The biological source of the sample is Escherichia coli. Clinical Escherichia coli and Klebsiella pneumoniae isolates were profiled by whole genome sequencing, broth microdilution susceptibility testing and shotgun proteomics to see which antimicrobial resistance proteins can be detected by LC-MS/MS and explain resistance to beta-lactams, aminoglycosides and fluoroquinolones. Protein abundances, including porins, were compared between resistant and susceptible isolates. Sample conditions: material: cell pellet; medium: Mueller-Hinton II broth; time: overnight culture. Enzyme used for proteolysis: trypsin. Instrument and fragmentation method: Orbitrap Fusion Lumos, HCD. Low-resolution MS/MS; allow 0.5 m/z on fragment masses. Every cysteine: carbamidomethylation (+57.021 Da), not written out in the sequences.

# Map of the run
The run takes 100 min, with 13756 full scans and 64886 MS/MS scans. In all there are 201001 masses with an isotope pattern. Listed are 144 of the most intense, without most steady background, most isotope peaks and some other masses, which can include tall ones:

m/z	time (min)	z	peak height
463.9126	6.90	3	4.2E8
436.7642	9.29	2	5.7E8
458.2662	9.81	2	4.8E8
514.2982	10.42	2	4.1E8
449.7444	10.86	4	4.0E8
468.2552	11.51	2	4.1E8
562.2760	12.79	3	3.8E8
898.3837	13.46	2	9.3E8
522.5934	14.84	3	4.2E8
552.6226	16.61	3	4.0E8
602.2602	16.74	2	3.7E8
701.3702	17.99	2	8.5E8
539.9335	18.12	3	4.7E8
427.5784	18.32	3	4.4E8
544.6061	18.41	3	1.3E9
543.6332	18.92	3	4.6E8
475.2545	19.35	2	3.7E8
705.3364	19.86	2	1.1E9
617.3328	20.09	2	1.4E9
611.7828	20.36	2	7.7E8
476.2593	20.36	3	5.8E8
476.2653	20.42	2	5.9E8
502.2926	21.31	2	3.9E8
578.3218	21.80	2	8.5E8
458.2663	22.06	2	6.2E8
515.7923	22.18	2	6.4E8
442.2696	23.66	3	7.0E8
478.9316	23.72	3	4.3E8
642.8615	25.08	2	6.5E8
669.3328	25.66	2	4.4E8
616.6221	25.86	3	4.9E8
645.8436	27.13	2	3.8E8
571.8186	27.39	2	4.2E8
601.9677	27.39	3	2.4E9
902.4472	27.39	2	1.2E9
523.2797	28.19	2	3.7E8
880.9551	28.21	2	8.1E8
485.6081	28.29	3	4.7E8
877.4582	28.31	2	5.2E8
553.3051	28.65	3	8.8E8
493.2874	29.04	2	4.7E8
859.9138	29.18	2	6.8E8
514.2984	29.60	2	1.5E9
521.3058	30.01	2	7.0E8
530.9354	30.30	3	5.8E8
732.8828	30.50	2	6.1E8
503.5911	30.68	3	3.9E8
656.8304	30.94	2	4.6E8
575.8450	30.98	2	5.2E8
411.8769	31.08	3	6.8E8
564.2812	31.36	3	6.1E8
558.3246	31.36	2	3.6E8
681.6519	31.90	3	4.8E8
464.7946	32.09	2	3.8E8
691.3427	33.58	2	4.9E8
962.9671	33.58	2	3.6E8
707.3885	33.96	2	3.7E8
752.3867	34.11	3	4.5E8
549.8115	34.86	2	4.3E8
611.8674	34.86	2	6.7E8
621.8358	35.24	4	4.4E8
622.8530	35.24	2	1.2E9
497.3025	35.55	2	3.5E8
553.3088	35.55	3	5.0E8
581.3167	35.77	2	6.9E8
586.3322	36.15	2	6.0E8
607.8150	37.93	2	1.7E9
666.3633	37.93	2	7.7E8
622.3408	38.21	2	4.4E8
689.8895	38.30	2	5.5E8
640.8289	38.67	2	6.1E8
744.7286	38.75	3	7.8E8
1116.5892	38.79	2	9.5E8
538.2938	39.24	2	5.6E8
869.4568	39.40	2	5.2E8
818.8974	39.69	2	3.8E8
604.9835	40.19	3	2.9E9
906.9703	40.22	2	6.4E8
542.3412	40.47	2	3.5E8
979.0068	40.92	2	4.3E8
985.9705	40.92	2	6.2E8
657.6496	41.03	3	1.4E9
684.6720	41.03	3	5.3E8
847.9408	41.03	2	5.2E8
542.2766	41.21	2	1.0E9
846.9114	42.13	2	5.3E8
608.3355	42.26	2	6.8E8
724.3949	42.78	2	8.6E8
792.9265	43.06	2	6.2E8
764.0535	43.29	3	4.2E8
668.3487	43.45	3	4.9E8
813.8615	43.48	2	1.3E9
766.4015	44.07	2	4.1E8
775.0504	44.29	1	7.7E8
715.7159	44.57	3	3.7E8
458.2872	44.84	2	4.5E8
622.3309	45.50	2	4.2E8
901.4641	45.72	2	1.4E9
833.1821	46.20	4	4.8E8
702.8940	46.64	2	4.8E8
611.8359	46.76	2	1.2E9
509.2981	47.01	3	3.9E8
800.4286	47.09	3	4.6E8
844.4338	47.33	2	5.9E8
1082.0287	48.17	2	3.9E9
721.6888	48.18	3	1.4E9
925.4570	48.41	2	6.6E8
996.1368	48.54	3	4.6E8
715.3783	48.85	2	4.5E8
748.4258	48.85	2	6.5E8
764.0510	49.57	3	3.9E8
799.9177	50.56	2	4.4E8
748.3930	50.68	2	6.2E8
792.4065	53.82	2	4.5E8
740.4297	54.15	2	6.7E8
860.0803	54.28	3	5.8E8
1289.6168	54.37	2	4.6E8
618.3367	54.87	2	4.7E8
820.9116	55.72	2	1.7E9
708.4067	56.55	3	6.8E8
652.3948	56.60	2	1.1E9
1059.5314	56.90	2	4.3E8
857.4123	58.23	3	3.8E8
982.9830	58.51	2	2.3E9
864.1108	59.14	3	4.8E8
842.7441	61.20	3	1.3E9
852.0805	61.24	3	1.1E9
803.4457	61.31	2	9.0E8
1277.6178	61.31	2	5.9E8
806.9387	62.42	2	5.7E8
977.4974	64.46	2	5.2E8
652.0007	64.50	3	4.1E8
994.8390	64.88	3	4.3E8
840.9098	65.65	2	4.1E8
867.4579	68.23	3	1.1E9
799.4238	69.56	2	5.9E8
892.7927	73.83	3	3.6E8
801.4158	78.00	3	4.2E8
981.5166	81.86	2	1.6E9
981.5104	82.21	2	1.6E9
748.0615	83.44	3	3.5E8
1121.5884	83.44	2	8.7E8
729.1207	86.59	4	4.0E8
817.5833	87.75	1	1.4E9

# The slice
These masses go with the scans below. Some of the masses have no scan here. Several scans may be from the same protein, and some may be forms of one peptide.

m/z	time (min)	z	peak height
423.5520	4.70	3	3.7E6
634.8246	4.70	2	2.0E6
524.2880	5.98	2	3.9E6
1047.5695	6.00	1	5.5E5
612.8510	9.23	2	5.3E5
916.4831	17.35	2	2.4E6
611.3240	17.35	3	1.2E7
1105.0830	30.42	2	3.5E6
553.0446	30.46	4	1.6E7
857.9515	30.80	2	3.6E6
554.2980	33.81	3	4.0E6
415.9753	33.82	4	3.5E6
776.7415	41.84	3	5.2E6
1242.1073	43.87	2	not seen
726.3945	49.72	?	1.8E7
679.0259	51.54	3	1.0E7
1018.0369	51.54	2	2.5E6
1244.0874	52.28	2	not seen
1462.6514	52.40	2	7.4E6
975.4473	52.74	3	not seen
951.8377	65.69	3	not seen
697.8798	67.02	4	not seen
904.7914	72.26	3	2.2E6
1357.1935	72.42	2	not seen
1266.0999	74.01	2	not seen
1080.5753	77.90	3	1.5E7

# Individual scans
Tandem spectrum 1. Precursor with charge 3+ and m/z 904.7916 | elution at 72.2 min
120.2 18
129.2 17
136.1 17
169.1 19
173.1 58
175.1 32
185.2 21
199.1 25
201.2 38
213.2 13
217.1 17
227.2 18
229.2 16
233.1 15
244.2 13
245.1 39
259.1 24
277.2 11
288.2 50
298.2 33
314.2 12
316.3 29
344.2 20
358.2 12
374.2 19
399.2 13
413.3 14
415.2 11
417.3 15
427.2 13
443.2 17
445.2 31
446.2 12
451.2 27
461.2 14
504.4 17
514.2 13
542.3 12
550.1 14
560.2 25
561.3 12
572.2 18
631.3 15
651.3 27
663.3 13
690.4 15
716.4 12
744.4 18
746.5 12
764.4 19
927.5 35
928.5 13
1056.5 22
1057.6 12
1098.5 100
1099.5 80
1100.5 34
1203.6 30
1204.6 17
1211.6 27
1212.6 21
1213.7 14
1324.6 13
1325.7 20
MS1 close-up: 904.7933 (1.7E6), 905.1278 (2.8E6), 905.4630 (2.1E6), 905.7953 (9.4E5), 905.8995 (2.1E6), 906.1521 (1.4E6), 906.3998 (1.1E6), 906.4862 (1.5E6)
Peak annotations:
mz,ion
175.1,y1 +R
288.2,y2 +L
451.2,y3 +Y
663.3,y5 +PD
1098.5,y10
1211.6,y11 +L
1324.6,y12 +L
542.3,y15+++ +DAL
690.4,y19+++
201.2,b2 +SI
316.3,b3 +D
445.2,b4 +E
298.2,b3-H2O
427.2,b4-H2O
173.1,a2
120.2,F immonium
136.1,Y immonium
446.2,b4 isotope
1099.5,y10 isotope
1212.6,y11 isotope
Proposed sequence: SIDEVTPAEFDALLLPGGHSPDYLR
Probability: 90%
Source protein: Protein/nucleic acid deglycase 2 (yhbO, P45470)

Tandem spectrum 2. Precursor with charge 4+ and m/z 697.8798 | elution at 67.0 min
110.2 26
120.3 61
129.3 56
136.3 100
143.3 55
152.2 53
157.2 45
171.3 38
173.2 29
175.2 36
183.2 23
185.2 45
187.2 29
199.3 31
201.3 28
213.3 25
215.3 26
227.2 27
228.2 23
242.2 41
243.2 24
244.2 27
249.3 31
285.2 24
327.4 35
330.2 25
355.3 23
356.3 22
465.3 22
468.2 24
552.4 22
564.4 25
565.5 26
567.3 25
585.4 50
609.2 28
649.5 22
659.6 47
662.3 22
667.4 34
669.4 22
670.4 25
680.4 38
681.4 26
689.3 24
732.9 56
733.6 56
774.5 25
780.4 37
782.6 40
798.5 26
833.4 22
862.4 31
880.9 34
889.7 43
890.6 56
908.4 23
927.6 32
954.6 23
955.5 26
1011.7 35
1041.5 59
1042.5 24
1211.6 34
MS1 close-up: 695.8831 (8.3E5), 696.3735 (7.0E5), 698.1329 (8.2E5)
Peak annotations:
mz,ion
175.2,y1 +R
659.6,y11++
782.6,y13++ +VF
833.4,y14++ +T
954.6,y17++ +EGG
1011.7,y18++ +N
171.3,b2 +AV
927.6,b19-H2O++
143.3,a2
798.5,y6-H2O or y22+++
120.3,F immonium
Proposed sequence: AVEPGTVLNEGGTVFTVSLTRPVW[Trp->Kynurenin]VR
Probability: 35%
Source protein: UPF0194 membrane protein YbhG (ybhG, Q8X7Y9), if the peptide is right

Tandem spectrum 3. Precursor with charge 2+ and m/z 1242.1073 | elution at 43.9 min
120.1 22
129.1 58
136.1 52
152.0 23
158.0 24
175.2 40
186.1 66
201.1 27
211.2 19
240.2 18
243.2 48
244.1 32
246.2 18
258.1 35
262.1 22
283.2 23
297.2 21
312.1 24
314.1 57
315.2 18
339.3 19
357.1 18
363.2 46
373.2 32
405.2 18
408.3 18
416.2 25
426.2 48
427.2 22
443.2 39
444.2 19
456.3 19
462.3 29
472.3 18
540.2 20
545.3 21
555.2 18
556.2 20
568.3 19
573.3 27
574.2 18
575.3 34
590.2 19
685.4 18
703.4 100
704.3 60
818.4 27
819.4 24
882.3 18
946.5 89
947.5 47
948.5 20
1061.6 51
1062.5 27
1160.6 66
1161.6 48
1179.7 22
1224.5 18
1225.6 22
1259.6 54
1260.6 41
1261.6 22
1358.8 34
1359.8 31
Peak annotations:
mz,ion
175.2,y1 +R
262.1,y2 +S
363.2,y3 +T
462.3,y4 +V
575.3,y5 +L
703.4,y6 +Q
818.4,y7 +D
946.5,y8 +K
1061.6,y9 +D
1160.6,y10 +V
1259.6,y11 +V
1358.8,y12 +V
186.1,b2 +NA
243.2,b3 +G
314.1,b4 +A
443.2,b5 +E
590.2,b6 +F
1224.5,b11
685.4,y6-H2O
297.2,b4-NH3
426.2,b5-NH3
573.3,b6-NH3
120.1,F immonium
136.1,Y immonium
704.3,y6 isotope
947.5,y8 isotope
1062.5,y9 isotope
1161.6,y10 isotope
1260.6,y11 isotope
1359.8,y12 isotope
Proposed sequence: NAGAEFYDQEVVVDKDQLVTSR
Probability: 99%
Source protein: Protein/nucleic acid deglycase 2 (yhbO, P45470)

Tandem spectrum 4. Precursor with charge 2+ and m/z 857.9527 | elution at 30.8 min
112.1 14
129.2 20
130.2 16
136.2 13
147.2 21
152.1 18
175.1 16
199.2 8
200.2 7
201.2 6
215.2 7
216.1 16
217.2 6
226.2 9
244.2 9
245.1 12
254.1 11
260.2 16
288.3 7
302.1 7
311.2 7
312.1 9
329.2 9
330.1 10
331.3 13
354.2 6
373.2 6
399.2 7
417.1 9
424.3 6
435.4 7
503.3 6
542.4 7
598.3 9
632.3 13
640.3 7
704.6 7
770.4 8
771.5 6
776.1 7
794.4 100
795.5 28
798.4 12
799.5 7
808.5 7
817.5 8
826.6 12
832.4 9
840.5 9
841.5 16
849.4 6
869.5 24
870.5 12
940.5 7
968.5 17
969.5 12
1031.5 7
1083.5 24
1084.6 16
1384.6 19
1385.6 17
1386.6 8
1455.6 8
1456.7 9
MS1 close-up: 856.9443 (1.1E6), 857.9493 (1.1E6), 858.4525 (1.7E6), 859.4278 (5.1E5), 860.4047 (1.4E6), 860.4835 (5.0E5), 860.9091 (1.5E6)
Peak annotations:
mz,ion
147.2,y1 +K
260.2,y2 +I
331.3,y3 +A
503.3,y5 +GD
632.3,y6 +E
808.5,y16++
598.3,b6
798.4,b8 +SL
869.5,b9 +A
435.4,b9++
968.5,b10 +V
1083.5,b11 +D
542.4,b11++
1384.6,b14 +EGD
1455.6,b15 +A
770.4,a8
841.5,a9
940.5,a10
129.2,a2 or y1-H2O
799.5,b8 isotope
870.5,b9 isotope
969.5,b10 isotope
1084.6,b11 isotope
1385.6,b14 isotope
Proposed sequence: VGGRVESLAVDEGDAIK
Probability: 99%
Source protein: UPF0194 membrane protein YbhG (ybhG, Q8X7Y9)

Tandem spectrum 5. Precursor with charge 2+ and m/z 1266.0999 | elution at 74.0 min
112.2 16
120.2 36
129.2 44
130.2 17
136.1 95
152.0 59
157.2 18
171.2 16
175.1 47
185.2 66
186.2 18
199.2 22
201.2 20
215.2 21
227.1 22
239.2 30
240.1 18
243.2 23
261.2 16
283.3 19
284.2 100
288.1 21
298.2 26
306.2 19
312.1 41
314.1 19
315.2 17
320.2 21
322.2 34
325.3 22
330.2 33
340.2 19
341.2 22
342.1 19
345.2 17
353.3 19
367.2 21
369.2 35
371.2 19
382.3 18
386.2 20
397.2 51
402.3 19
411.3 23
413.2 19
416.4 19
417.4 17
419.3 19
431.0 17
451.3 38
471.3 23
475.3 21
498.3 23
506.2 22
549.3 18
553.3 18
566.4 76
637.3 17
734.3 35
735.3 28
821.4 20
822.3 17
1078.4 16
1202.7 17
Peak annotations:
mz,ion
175.1,y1 +R
322.2,y2 +F
451.3,y3 +E
566.4,y4 +D
637.3,y5 +A
734.3,y6 +P
821.4,y7 +S
185.2,b2 +IA
284.2,b3 +V
397.2,b4 +L
549.3,y4-NH3
157.2,a2
120.2,F immonium
Proposed sequence: IAVLITDEFEDSEFTSPADEFR
Probability: 90%
Source protein: Protein/nucleic acid deglycase 2 (yhbO, P45470)

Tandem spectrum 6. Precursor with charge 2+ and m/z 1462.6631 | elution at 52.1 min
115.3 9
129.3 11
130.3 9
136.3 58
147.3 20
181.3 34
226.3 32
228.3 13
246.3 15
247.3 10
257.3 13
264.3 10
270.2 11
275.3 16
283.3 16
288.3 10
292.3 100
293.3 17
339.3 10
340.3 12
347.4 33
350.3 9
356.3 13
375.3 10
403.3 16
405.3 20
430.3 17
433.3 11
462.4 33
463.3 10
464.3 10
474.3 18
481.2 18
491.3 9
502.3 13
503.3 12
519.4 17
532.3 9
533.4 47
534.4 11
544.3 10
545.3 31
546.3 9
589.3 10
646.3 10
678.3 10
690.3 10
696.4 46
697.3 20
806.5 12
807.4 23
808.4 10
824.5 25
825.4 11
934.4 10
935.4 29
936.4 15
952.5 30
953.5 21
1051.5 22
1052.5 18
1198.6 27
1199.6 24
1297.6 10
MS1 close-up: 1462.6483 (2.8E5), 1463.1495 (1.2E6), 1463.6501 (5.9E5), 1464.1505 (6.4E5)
Peak annotations:
mz,ion
147.3,y1 +K
246.3,y2 +V
347.4,y3 +T
462.4,y4 +D
533.4,y5 +A
696.4,y6 +Y
824.5,y7 +Q
952.5,y8 +Q
1051.5,y9 +V
1198.6,y10 +F
1297.6,y11 +V
292.3,b2 +YQ
405.3,b3 +L
519.4,b4 +N
129.3,y1-H2O
228.3,y2-H2O
806.5,y7-H2O
502.3,b4-NH3
264.3,a2
491.3,a4
463.3,y4 isotope
534.4,y5 isotope
697.3,y6 isotope
825.4,y7 isotope
953.5,y8 isotope
1052.5,y9 isotope
1199.6,y10 isotope
Proposed sequence: YQLNPQGM[Oxidation]DTSNM[Oxidation]DVFVQQYADTVK
Probability: 99%
Source protein: Thiol:disulfide interchange protein DsbA (dsbA, P0AEG5)

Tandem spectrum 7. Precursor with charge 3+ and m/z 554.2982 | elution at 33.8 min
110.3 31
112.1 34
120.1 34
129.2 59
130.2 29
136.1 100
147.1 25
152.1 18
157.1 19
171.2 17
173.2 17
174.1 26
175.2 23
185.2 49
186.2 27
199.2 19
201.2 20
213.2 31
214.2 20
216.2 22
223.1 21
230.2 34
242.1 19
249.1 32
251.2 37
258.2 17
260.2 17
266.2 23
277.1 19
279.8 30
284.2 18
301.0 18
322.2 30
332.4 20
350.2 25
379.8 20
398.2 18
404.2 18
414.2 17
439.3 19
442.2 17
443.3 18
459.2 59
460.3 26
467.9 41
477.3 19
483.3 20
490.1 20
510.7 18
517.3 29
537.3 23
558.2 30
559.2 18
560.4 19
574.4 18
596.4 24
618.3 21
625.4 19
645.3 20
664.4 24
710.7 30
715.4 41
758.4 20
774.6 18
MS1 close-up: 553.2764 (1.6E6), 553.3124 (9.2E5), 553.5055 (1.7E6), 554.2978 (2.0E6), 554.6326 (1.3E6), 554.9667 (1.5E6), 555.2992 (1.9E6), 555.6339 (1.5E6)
Peak annotations:
mz,ion
483.3,y4
251.2,b2 +HL
322.2,b3 +A
459.2,b4 +H
230.2,b4++
558.2,b5 +V
279.8,b5++
758.4,b7 +LS
379.8,b7++
223.1,a2
110.3,H immonium
136.1,Y immonium
Proposed sequence: HLAHVLSEKYHLVD
Probability: 99%
Source protein: Protein YciN (yciN, P0AB63)

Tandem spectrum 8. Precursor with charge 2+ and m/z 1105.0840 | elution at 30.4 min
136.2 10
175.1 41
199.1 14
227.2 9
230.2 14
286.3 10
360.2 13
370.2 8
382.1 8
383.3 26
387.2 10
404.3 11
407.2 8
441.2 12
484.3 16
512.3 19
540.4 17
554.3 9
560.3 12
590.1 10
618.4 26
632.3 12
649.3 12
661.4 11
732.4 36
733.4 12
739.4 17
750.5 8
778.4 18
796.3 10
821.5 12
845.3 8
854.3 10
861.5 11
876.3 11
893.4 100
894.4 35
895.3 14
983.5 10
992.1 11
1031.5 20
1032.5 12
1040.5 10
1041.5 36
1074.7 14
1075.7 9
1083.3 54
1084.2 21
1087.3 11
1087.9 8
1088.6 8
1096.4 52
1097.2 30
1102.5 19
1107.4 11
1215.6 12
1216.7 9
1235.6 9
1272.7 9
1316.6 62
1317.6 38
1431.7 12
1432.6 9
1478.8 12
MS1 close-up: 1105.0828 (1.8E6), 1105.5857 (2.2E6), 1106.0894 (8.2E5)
Peak annotations:
mz,ion
175.1,y1 +R
404.3,y3 +TQ
560.3,y5 +GV
661.4,y6 +T
732.4,y7 +A
861.5,y8 +E
1031.5,y10 +GI
1102.5,y11 +A
1215.6,y12 +L
1316.6,y13 +T
1431.7,y14 +D
992.1,y18++
227.2,b2 +II
383.3,b3 +R
512.3,b4 +E
649.3,b5 +H
778.4,b6 +E
893.4,b7 +D
1107.4,b9 +TL
1235.6,b11 +AG
618.4,b11++
739.4,b13++ +IE
387.2,y3-NH3
632.3,b5-NH3
876.3,b7-NH3
199.1,a2
484.3,a4
750.5,a6
1096.4,parent-H2O++
733.4,y7 isotope
894.4,b7 isotope
1032.5,y10 isotope
1216.7,y12 isotope
1317.6,y13 isotope
1432.6,y14 isotope
Proposed sequence: IIREHEDTLAGIEATGVTQR
Probability: 99%
Source protein: Protein YciN (yciN, P0AB63)

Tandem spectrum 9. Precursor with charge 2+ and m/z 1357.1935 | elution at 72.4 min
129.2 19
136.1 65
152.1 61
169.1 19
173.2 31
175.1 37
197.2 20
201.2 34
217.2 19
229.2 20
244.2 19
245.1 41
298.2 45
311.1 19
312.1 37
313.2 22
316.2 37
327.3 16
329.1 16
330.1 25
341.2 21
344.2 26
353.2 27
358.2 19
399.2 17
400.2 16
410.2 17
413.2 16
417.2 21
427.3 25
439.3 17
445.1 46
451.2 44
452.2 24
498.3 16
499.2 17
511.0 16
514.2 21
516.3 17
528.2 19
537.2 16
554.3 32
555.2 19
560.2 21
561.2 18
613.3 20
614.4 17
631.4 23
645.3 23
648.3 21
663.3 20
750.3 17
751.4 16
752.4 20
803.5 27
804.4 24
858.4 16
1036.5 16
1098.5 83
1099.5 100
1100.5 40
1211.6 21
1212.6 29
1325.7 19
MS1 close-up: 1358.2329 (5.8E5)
Peak annotations:
mz,ion
175.1,y1 +R
451.2,y3 +YL
663.3,y5 +PD
750.3,y6 +S
1098.5,y10
1211.6,y11 +L
201.2,b2 +SI
316.2,b3 +D
445.1,b4 +E
645.3,b6 +VT
298.2,b3-H2O
427.3,b4-H2O
173.2,a2
417.2,a4
516.3,a5
136.1,Y immonium
Proposed sequence: SIDEVTPAEFDALLLPGGHSPDYLR picked at isotope +1
Probability: 90%
Source protein: Protein/nucleic acid deglycase 2 (yhbO, P45470)

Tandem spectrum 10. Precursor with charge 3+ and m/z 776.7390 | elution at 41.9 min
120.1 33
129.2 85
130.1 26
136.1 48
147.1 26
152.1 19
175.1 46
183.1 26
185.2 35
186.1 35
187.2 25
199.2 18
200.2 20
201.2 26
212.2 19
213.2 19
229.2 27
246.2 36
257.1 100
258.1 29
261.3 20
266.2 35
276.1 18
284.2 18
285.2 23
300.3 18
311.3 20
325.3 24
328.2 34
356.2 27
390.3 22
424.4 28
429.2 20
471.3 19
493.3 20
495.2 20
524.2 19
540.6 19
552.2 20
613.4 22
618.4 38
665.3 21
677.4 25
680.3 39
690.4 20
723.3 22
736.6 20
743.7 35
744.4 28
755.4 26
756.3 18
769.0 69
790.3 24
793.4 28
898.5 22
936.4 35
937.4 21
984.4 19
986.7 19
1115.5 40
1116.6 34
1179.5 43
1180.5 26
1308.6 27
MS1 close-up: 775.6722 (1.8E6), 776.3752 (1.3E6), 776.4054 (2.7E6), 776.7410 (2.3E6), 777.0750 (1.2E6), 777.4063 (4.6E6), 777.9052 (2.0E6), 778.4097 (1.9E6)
Peak annotations:
mz,ion
147.1,y1 +K
493.3,y4 +M[Oxidation]QA
677.4,y6 +AL
790.3,y7 +I
1179.5,y10 +PYE
723.3,y12++ +HK
986.7,y17++
257.1,b3 +AGQ
356.2,b4 +V
200.2,y2-H2O
201.2,y2-NH3
229.2,a3
136.1,Y immonium
1180.5,y10 isotope
Proposed sequence: AGQVLGELDHKPYEIALM[Oxidation]QAK picked at isotope +1
Probability: 90%
Source protein: UPF0194 membrane protein YbhG (ybhG, Q8X7Y9)

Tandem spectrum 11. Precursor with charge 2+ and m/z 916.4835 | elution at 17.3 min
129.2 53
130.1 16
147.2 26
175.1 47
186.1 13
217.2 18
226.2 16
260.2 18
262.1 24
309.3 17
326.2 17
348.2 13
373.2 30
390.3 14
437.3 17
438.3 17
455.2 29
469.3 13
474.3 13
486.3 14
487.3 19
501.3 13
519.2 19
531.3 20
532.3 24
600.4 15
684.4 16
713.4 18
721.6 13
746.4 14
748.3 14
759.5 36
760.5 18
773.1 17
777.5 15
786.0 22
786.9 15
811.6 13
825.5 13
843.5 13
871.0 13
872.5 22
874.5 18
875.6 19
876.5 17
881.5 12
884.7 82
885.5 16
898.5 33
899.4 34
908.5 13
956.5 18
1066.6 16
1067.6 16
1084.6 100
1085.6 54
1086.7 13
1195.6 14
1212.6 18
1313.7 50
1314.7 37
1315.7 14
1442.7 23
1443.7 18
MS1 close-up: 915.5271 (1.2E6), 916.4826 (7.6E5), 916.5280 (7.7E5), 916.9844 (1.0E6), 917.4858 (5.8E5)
Peak annotations:
mz,ion
147.2,y1 +K
260.2,y2 +L
373.2,y3 +L
474.3,y4 +T
759.5,y6 +RE
874.5,y7 +D
1084.6,y9 +PI
1212.6,y10 +Q
1313.7,y11 +T
1442.7,y12 +E
786.0,y13++ +K
262.1,b2 +M[Oxidation]N
390.3,b3 +K
519.2,b4 +E
748.3,b6 +TQ
129.2,y1-H2O
1066.6,y9-H2O
1195.6,y10-NH3
501.3,b4-H2O
760.5,y6 isotope
1085.6,y9 isotope
1314.7,y11 isotope
1443.7,y12 isotope
Proposed sequence: M[Oxidation]NKETQPIDRETLLK
Probability: 99%
Source protein: Protein YciN (yciN, P0AB63)

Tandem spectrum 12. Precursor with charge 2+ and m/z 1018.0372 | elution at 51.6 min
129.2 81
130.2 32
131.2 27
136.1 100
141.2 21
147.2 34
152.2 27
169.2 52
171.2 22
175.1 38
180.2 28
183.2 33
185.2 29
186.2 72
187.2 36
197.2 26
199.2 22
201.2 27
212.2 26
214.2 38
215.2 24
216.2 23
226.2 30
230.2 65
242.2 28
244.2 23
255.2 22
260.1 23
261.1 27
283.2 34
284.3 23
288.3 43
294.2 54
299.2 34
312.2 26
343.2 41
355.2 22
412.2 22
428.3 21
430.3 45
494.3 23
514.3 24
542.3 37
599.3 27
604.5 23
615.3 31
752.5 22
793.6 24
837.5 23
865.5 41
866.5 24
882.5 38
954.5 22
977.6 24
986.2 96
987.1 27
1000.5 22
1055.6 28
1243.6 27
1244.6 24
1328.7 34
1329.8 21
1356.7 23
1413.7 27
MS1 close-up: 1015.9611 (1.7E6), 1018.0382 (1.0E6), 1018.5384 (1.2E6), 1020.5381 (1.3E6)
Peak annotations:
mz,ion
147.2,y1 +K
294.2,y2 +M[Oxidation]
494.3,y4 +SL
214.2,b2 +NV
542.3,b5 +GDR
752.5,b7 +PL
865.5,b8 +L
1055.6,b9 +W[Trp->Kynurenin]
1243.6,b11 +ST
1356.7,b12 +L
1413.7,b13 +G
129.2,y1-H2O
197.2,b2-NH3
186.2,a2
514.3,a5
837.5,a8
866.5,b8 isotope
1244.6,b11 isotope
Proposed sequence: NVGDRPLLW[Trp->Kynurenin]STLGQSLM[Oxidation]K
Probability: 90%
Source protein: Protein HemY (hemY, P0ACB9)

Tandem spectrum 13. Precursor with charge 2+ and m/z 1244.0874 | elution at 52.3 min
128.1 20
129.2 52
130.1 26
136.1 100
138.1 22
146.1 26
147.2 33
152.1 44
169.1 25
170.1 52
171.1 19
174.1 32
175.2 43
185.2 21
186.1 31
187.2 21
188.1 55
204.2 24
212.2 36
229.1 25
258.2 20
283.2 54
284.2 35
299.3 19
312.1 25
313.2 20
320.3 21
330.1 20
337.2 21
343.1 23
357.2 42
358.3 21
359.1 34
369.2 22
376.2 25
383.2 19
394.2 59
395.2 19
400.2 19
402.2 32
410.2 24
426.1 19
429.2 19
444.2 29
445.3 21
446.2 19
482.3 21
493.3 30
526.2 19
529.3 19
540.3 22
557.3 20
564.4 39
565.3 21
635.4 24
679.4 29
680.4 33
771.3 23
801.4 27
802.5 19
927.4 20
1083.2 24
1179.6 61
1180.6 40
Peak annotations: none made
Proposed sequence: no confident match

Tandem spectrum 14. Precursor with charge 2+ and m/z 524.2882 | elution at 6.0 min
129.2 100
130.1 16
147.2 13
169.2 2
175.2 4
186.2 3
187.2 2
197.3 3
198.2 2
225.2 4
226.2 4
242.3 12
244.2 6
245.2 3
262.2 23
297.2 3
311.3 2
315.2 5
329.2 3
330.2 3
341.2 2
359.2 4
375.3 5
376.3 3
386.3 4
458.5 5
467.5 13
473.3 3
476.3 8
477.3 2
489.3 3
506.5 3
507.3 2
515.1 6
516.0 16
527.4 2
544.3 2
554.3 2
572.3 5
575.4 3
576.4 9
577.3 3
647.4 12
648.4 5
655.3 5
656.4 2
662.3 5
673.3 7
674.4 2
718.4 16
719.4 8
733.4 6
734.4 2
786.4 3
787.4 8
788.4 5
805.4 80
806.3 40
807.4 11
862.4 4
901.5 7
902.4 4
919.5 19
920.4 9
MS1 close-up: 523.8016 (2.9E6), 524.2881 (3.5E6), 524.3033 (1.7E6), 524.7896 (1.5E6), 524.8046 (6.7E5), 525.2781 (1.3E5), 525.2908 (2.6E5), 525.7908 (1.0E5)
Peak annotations:
mz,ion
147.2,y1 +K
262.2,y2 +D
375.3,y3 +I
476.3,y4 +T
575.4,y5 +V
662.3,y6 +S
733.4,y7 +A
862.4,y8 +E
919.5,y9 +G
186.2,b2 +KG
315.2,b3 +E
386.3,b4 +A
473.3,b5 +S
572.3,b6 +V
673.3,b7 +T
786.4,b8 +I
129.2,y1-H2O
244.2,y2-H2O
169.2,b2-NH3
297.2,b3-H2O
554.3,b6-H2O
655.3,b7-H2O
544.3,a6
477.3,y4 isotope
674.4,b7 isotope
734.4,y7 isotope
920.4,y9 isotope
Proposed sequence: KGEASVTIDK
Probability: 99%
Source protein: Protein/nucleic acid deglycase 2 (yhbO, P45470)

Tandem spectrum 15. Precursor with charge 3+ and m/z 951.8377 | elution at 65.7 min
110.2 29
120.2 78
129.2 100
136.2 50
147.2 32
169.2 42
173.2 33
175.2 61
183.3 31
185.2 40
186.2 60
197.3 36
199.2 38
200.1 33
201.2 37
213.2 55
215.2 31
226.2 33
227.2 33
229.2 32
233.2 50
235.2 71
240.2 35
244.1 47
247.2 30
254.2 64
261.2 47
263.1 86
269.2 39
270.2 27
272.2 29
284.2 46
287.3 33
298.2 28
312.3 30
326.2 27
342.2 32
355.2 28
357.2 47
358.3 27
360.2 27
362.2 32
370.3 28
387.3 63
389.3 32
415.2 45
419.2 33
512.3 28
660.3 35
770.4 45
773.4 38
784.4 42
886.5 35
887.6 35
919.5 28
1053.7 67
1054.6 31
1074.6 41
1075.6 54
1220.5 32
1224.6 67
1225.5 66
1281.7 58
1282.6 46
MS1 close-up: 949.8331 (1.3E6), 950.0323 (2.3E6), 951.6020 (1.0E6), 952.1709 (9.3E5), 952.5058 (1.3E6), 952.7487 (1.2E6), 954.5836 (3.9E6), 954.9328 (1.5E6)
Peak annotations:
mz,ion
175.2,y1 +R
387.3,y3 +VI
660.3,y6 +SAD
773.4,y7 +I
886.5,y8 +L
1224.6,y11 +PQL
1281.7,y12 +G
1053.7,y19++
263.1,b2 +DF
362.2,b3 +V
370.3,y3-NH3
235.2,a2
110.2,H immonium
120.2,F immonium
1282.6,y12 isotope
Proposed sequence: DFVNSGKPVFAICHGPQLLISADVIR
Probability: 90%
Source protein: Protein/nucleic acid deglycase 2 (yhbO, P45470)

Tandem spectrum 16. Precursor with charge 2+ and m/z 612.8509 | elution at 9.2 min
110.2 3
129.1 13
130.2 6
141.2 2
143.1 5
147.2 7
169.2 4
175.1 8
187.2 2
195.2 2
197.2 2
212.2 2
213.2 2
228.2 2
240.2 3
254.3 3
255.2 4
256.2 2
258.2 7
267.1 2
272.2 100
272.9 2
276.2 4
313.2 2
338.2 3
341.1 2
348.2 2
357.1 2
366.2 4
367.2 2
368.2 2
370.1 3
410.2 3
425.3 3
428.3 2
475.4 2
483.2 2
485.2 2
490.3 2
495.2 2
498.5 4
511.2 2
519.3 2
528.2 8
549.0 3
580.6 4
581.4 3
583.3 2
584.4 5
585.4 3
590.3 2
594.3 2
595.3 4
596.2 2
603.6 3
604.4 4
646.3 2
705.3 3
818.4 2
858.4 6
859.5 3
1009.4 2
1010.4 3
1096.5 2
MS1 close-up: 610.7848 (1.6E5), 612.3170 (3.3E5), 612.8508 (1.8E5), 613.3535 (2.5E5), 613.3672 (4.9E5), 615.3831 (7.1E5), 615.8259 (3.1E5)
Peak annotations:
mz,ion
147.2,y1 +K
276.2,y2 +E
490.3,y4 +TI
1096.5,y10
129.1,y1-H2O
258.2,y2-H2O
240.2,b3-NH3
818.4,b8-H2O
366.2,a4
110.2,H immonium
Proposed sequence: KAGHEVITIEK
Probability: 90%
Source protein: Protein/nucleic acid deglycase 2 (yhbO, P45470)

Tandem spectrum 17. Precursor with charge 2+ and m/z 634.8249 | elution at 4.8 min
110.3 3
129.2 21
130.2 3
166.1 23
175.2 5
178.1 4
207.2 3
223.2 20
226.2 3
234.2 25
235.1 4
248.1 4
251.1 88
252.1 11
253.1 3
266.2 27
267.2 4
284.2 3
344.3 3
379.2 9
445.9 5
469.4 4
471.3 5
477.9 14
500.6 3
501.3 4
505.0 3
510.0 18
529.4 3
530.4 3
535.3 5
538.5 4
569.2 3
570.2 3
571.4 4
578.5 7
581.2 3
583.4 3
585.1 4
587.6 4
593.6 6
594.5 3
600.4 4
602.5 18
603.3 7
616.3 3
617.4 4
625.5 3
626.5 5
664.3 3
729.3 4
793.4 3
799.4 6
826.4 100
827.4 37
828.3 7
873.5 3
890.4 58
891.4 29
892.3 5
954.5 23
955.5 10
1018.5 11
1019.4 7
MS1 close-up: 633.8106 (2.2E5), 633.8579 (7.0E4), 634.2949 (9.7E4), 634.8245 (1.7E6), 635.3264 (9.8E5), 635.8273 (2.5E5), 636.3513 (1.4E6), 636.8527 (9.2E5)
Peak annotations:
mz,ion
175.2,y1 +R
535.3,y5
664.3,y6 +E
793.4,y7 +E
890.4,y8 +P
1018.5,y9 +K
510.0,y9++
251.1,b2 +LH
379.2,b3 +K
234.2,b2-NH3
223.2,a2
891.4,y8 isotope
1019.4,y9 isotope
Proposed sequence: LHKPEEAAAM[Oxidation]R
Probability: 99%
Source protein: Protein HemY (hemY, P0ACB9)

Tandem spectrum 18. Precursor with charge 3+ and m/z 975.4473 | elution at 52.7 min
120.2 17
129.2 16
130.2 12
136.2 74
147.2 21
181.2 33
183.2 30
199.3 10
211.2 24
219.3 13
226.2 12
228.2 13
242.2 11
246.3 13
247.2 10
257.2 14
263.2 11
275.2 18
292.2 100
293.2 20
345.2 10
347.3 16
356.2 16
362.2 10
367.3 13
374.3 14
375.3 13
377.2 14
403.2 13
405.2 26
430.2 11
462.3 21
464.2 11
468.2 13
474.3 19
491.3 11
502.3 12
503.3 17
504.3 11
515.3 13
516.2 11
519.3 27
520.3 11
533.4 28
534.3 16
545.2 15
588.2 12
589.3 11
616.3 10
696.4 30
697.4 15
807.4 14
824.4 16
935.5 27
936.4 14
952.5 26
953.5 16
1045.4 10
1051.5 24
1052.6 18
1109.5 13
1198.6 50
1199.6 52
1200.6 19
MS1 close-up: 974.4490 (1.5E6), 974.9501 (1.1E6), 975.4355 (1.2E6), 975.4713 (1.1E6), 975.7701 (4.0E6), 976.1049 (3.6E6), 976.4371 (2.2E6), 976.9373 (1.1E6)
Same neutral mass as scan 6, in a different charge state. The peaks in common include that scan's y3, y4, y5, y6, y7, y8, y9 and y10.
Peak annotations:
mz,ion
147.2,y1 +K
246.3,y2 +V
347.3,y3 +T
462.3,y4 +D
533.4,y5 +A
696.4,y6 +Y
824.4,y7 +Q
952.5,y8 +Q
1051.5,y9 +V
1198.6,y10 +F
292.2,b2 +YQ
405.2,b3 +L
519.3,b4 +N
616.3,b5 +P
228.2,y2-H2O
935.5,y8-NH3
275.2,b2-NH3
502.3,b4-NH3
377.2,a3
491.3,a4
120.2,F immonium
136.2,Y immonium
520.3,b4 isotope
697.4,y6 isotope
936.4,y8-NH3 isotope
953.5,y8 isotope
1052.6,y9 isotope
Proposed sequence: YQLNPQGM[Oxidation]DTSNM[Oxidation]DVFVQQYADTVK
Probability: 90%
Source protein: Thiol:disulfide interchange protein DsbA (dsbA, P0AEG5)

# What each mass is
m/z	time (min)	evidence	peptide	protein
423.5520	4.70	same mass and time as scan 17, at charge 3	LHKPEEAAAM[Oxidation]R	hemY
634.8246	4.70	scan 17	LHKPEEAAAM[Oxidation]R	hemY
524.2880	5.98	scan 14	KGEASVTIDK	yhbO
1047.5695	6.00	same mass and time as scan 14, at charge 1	KGEASVTIDK	yhbO
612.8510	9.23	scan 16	KAGHEVITIEK	yhbO
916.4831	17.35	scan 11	M[Oxidation]NKETQPIDRETLLK	yciN
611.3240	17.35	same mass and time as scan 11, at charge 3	M[Oxidation]NKETQPIDRETLLK	yciN
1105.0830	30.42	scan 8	IIREHEDTLAGIEATGVTQR	yciN
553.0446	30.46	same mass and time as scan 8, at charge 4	IIREHEDTLAGIEATGVTQR	yciN
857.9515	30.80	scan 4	VGGRVESLAVDEGDAIK	ybhG
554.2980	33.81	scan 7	HLAHVLSEKYHLVD	yciN
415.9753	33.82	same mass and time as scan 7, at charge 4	HLAHVLSEKYHLVD	yciN
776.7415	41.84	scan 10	AGQVLGELDHKPYEIALM[Oxidation]QAK picked at isotope +1	ybhG
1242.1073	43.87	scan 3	NAGAEFYDQEVVVDKDQLVTSR	yhbO
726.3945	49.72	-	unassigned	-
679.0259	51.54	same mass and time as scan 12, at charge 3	NVGDRPLLW[Trp->Kynurenin]STLGQSLM[Oxidation]K	hemY
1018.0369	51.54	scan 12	NVGDRPLLW[Trp->Kynurenin]STLGQSLM[Oxidation]K	hemY
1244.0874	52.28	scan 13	unassigned	-
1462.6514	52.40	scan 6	YQLNPQGM[Oxidation]DTSNM[Oxidation]DVFVQQYADTVK	dsbA
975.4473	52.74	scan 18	YQLNPQGM[Oxidation]DTSNM[Oxidation]DVFVQQYADTVK	dsbA
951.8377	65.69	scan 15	DFVNSGKPVFAICHGPQLLISADVIR	yhbO
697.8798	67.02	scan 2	AVEPGTVLNEGGTVFTVSLTRPVW[Trp->Kynurenin]VR (only a guess)	ybhG, if the peptide is right
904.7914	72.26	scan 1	SIDEVTPAEFDALLLPGGHSPDYLR	yhbO
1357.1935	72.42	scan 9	SIDEVTPAEFDALLLPGGHSPDYLR picked at isotope +1	yhbO
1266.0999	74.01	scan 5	IAVLITDEFEDSEFTSPADEFR	yhbO
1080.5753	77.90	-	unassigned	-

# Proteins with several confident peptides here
- Scans 1, 3, 5, 9, 14, 15 and 16: 6 peptides of Protein/nucleic acid deglycase 2 (yhbO, P45470). These scans cover residues 5-37, 47-81, 92-117 and 133-154 of its 172 residues.
- Scans 4 and 10: 2 peptides of UPF0194 membrane protein YbhG (ybhG, Q8X7Y9). These scans cover residues 51-88 of its 332 residues. Scan 2 may belong here too.
- Scans 7, 8 and 11: 3 peptides of Protein YciN (yciN, P0AB63). These scans cover residues 1-15, 20-39 and 70-83 of its 83 residues.
- Scans 12 and 17: 2 peptides of Protein HemY (hemY, P0ACB9). These scans cover residues 323-340 and 374-384 of its 398 residues.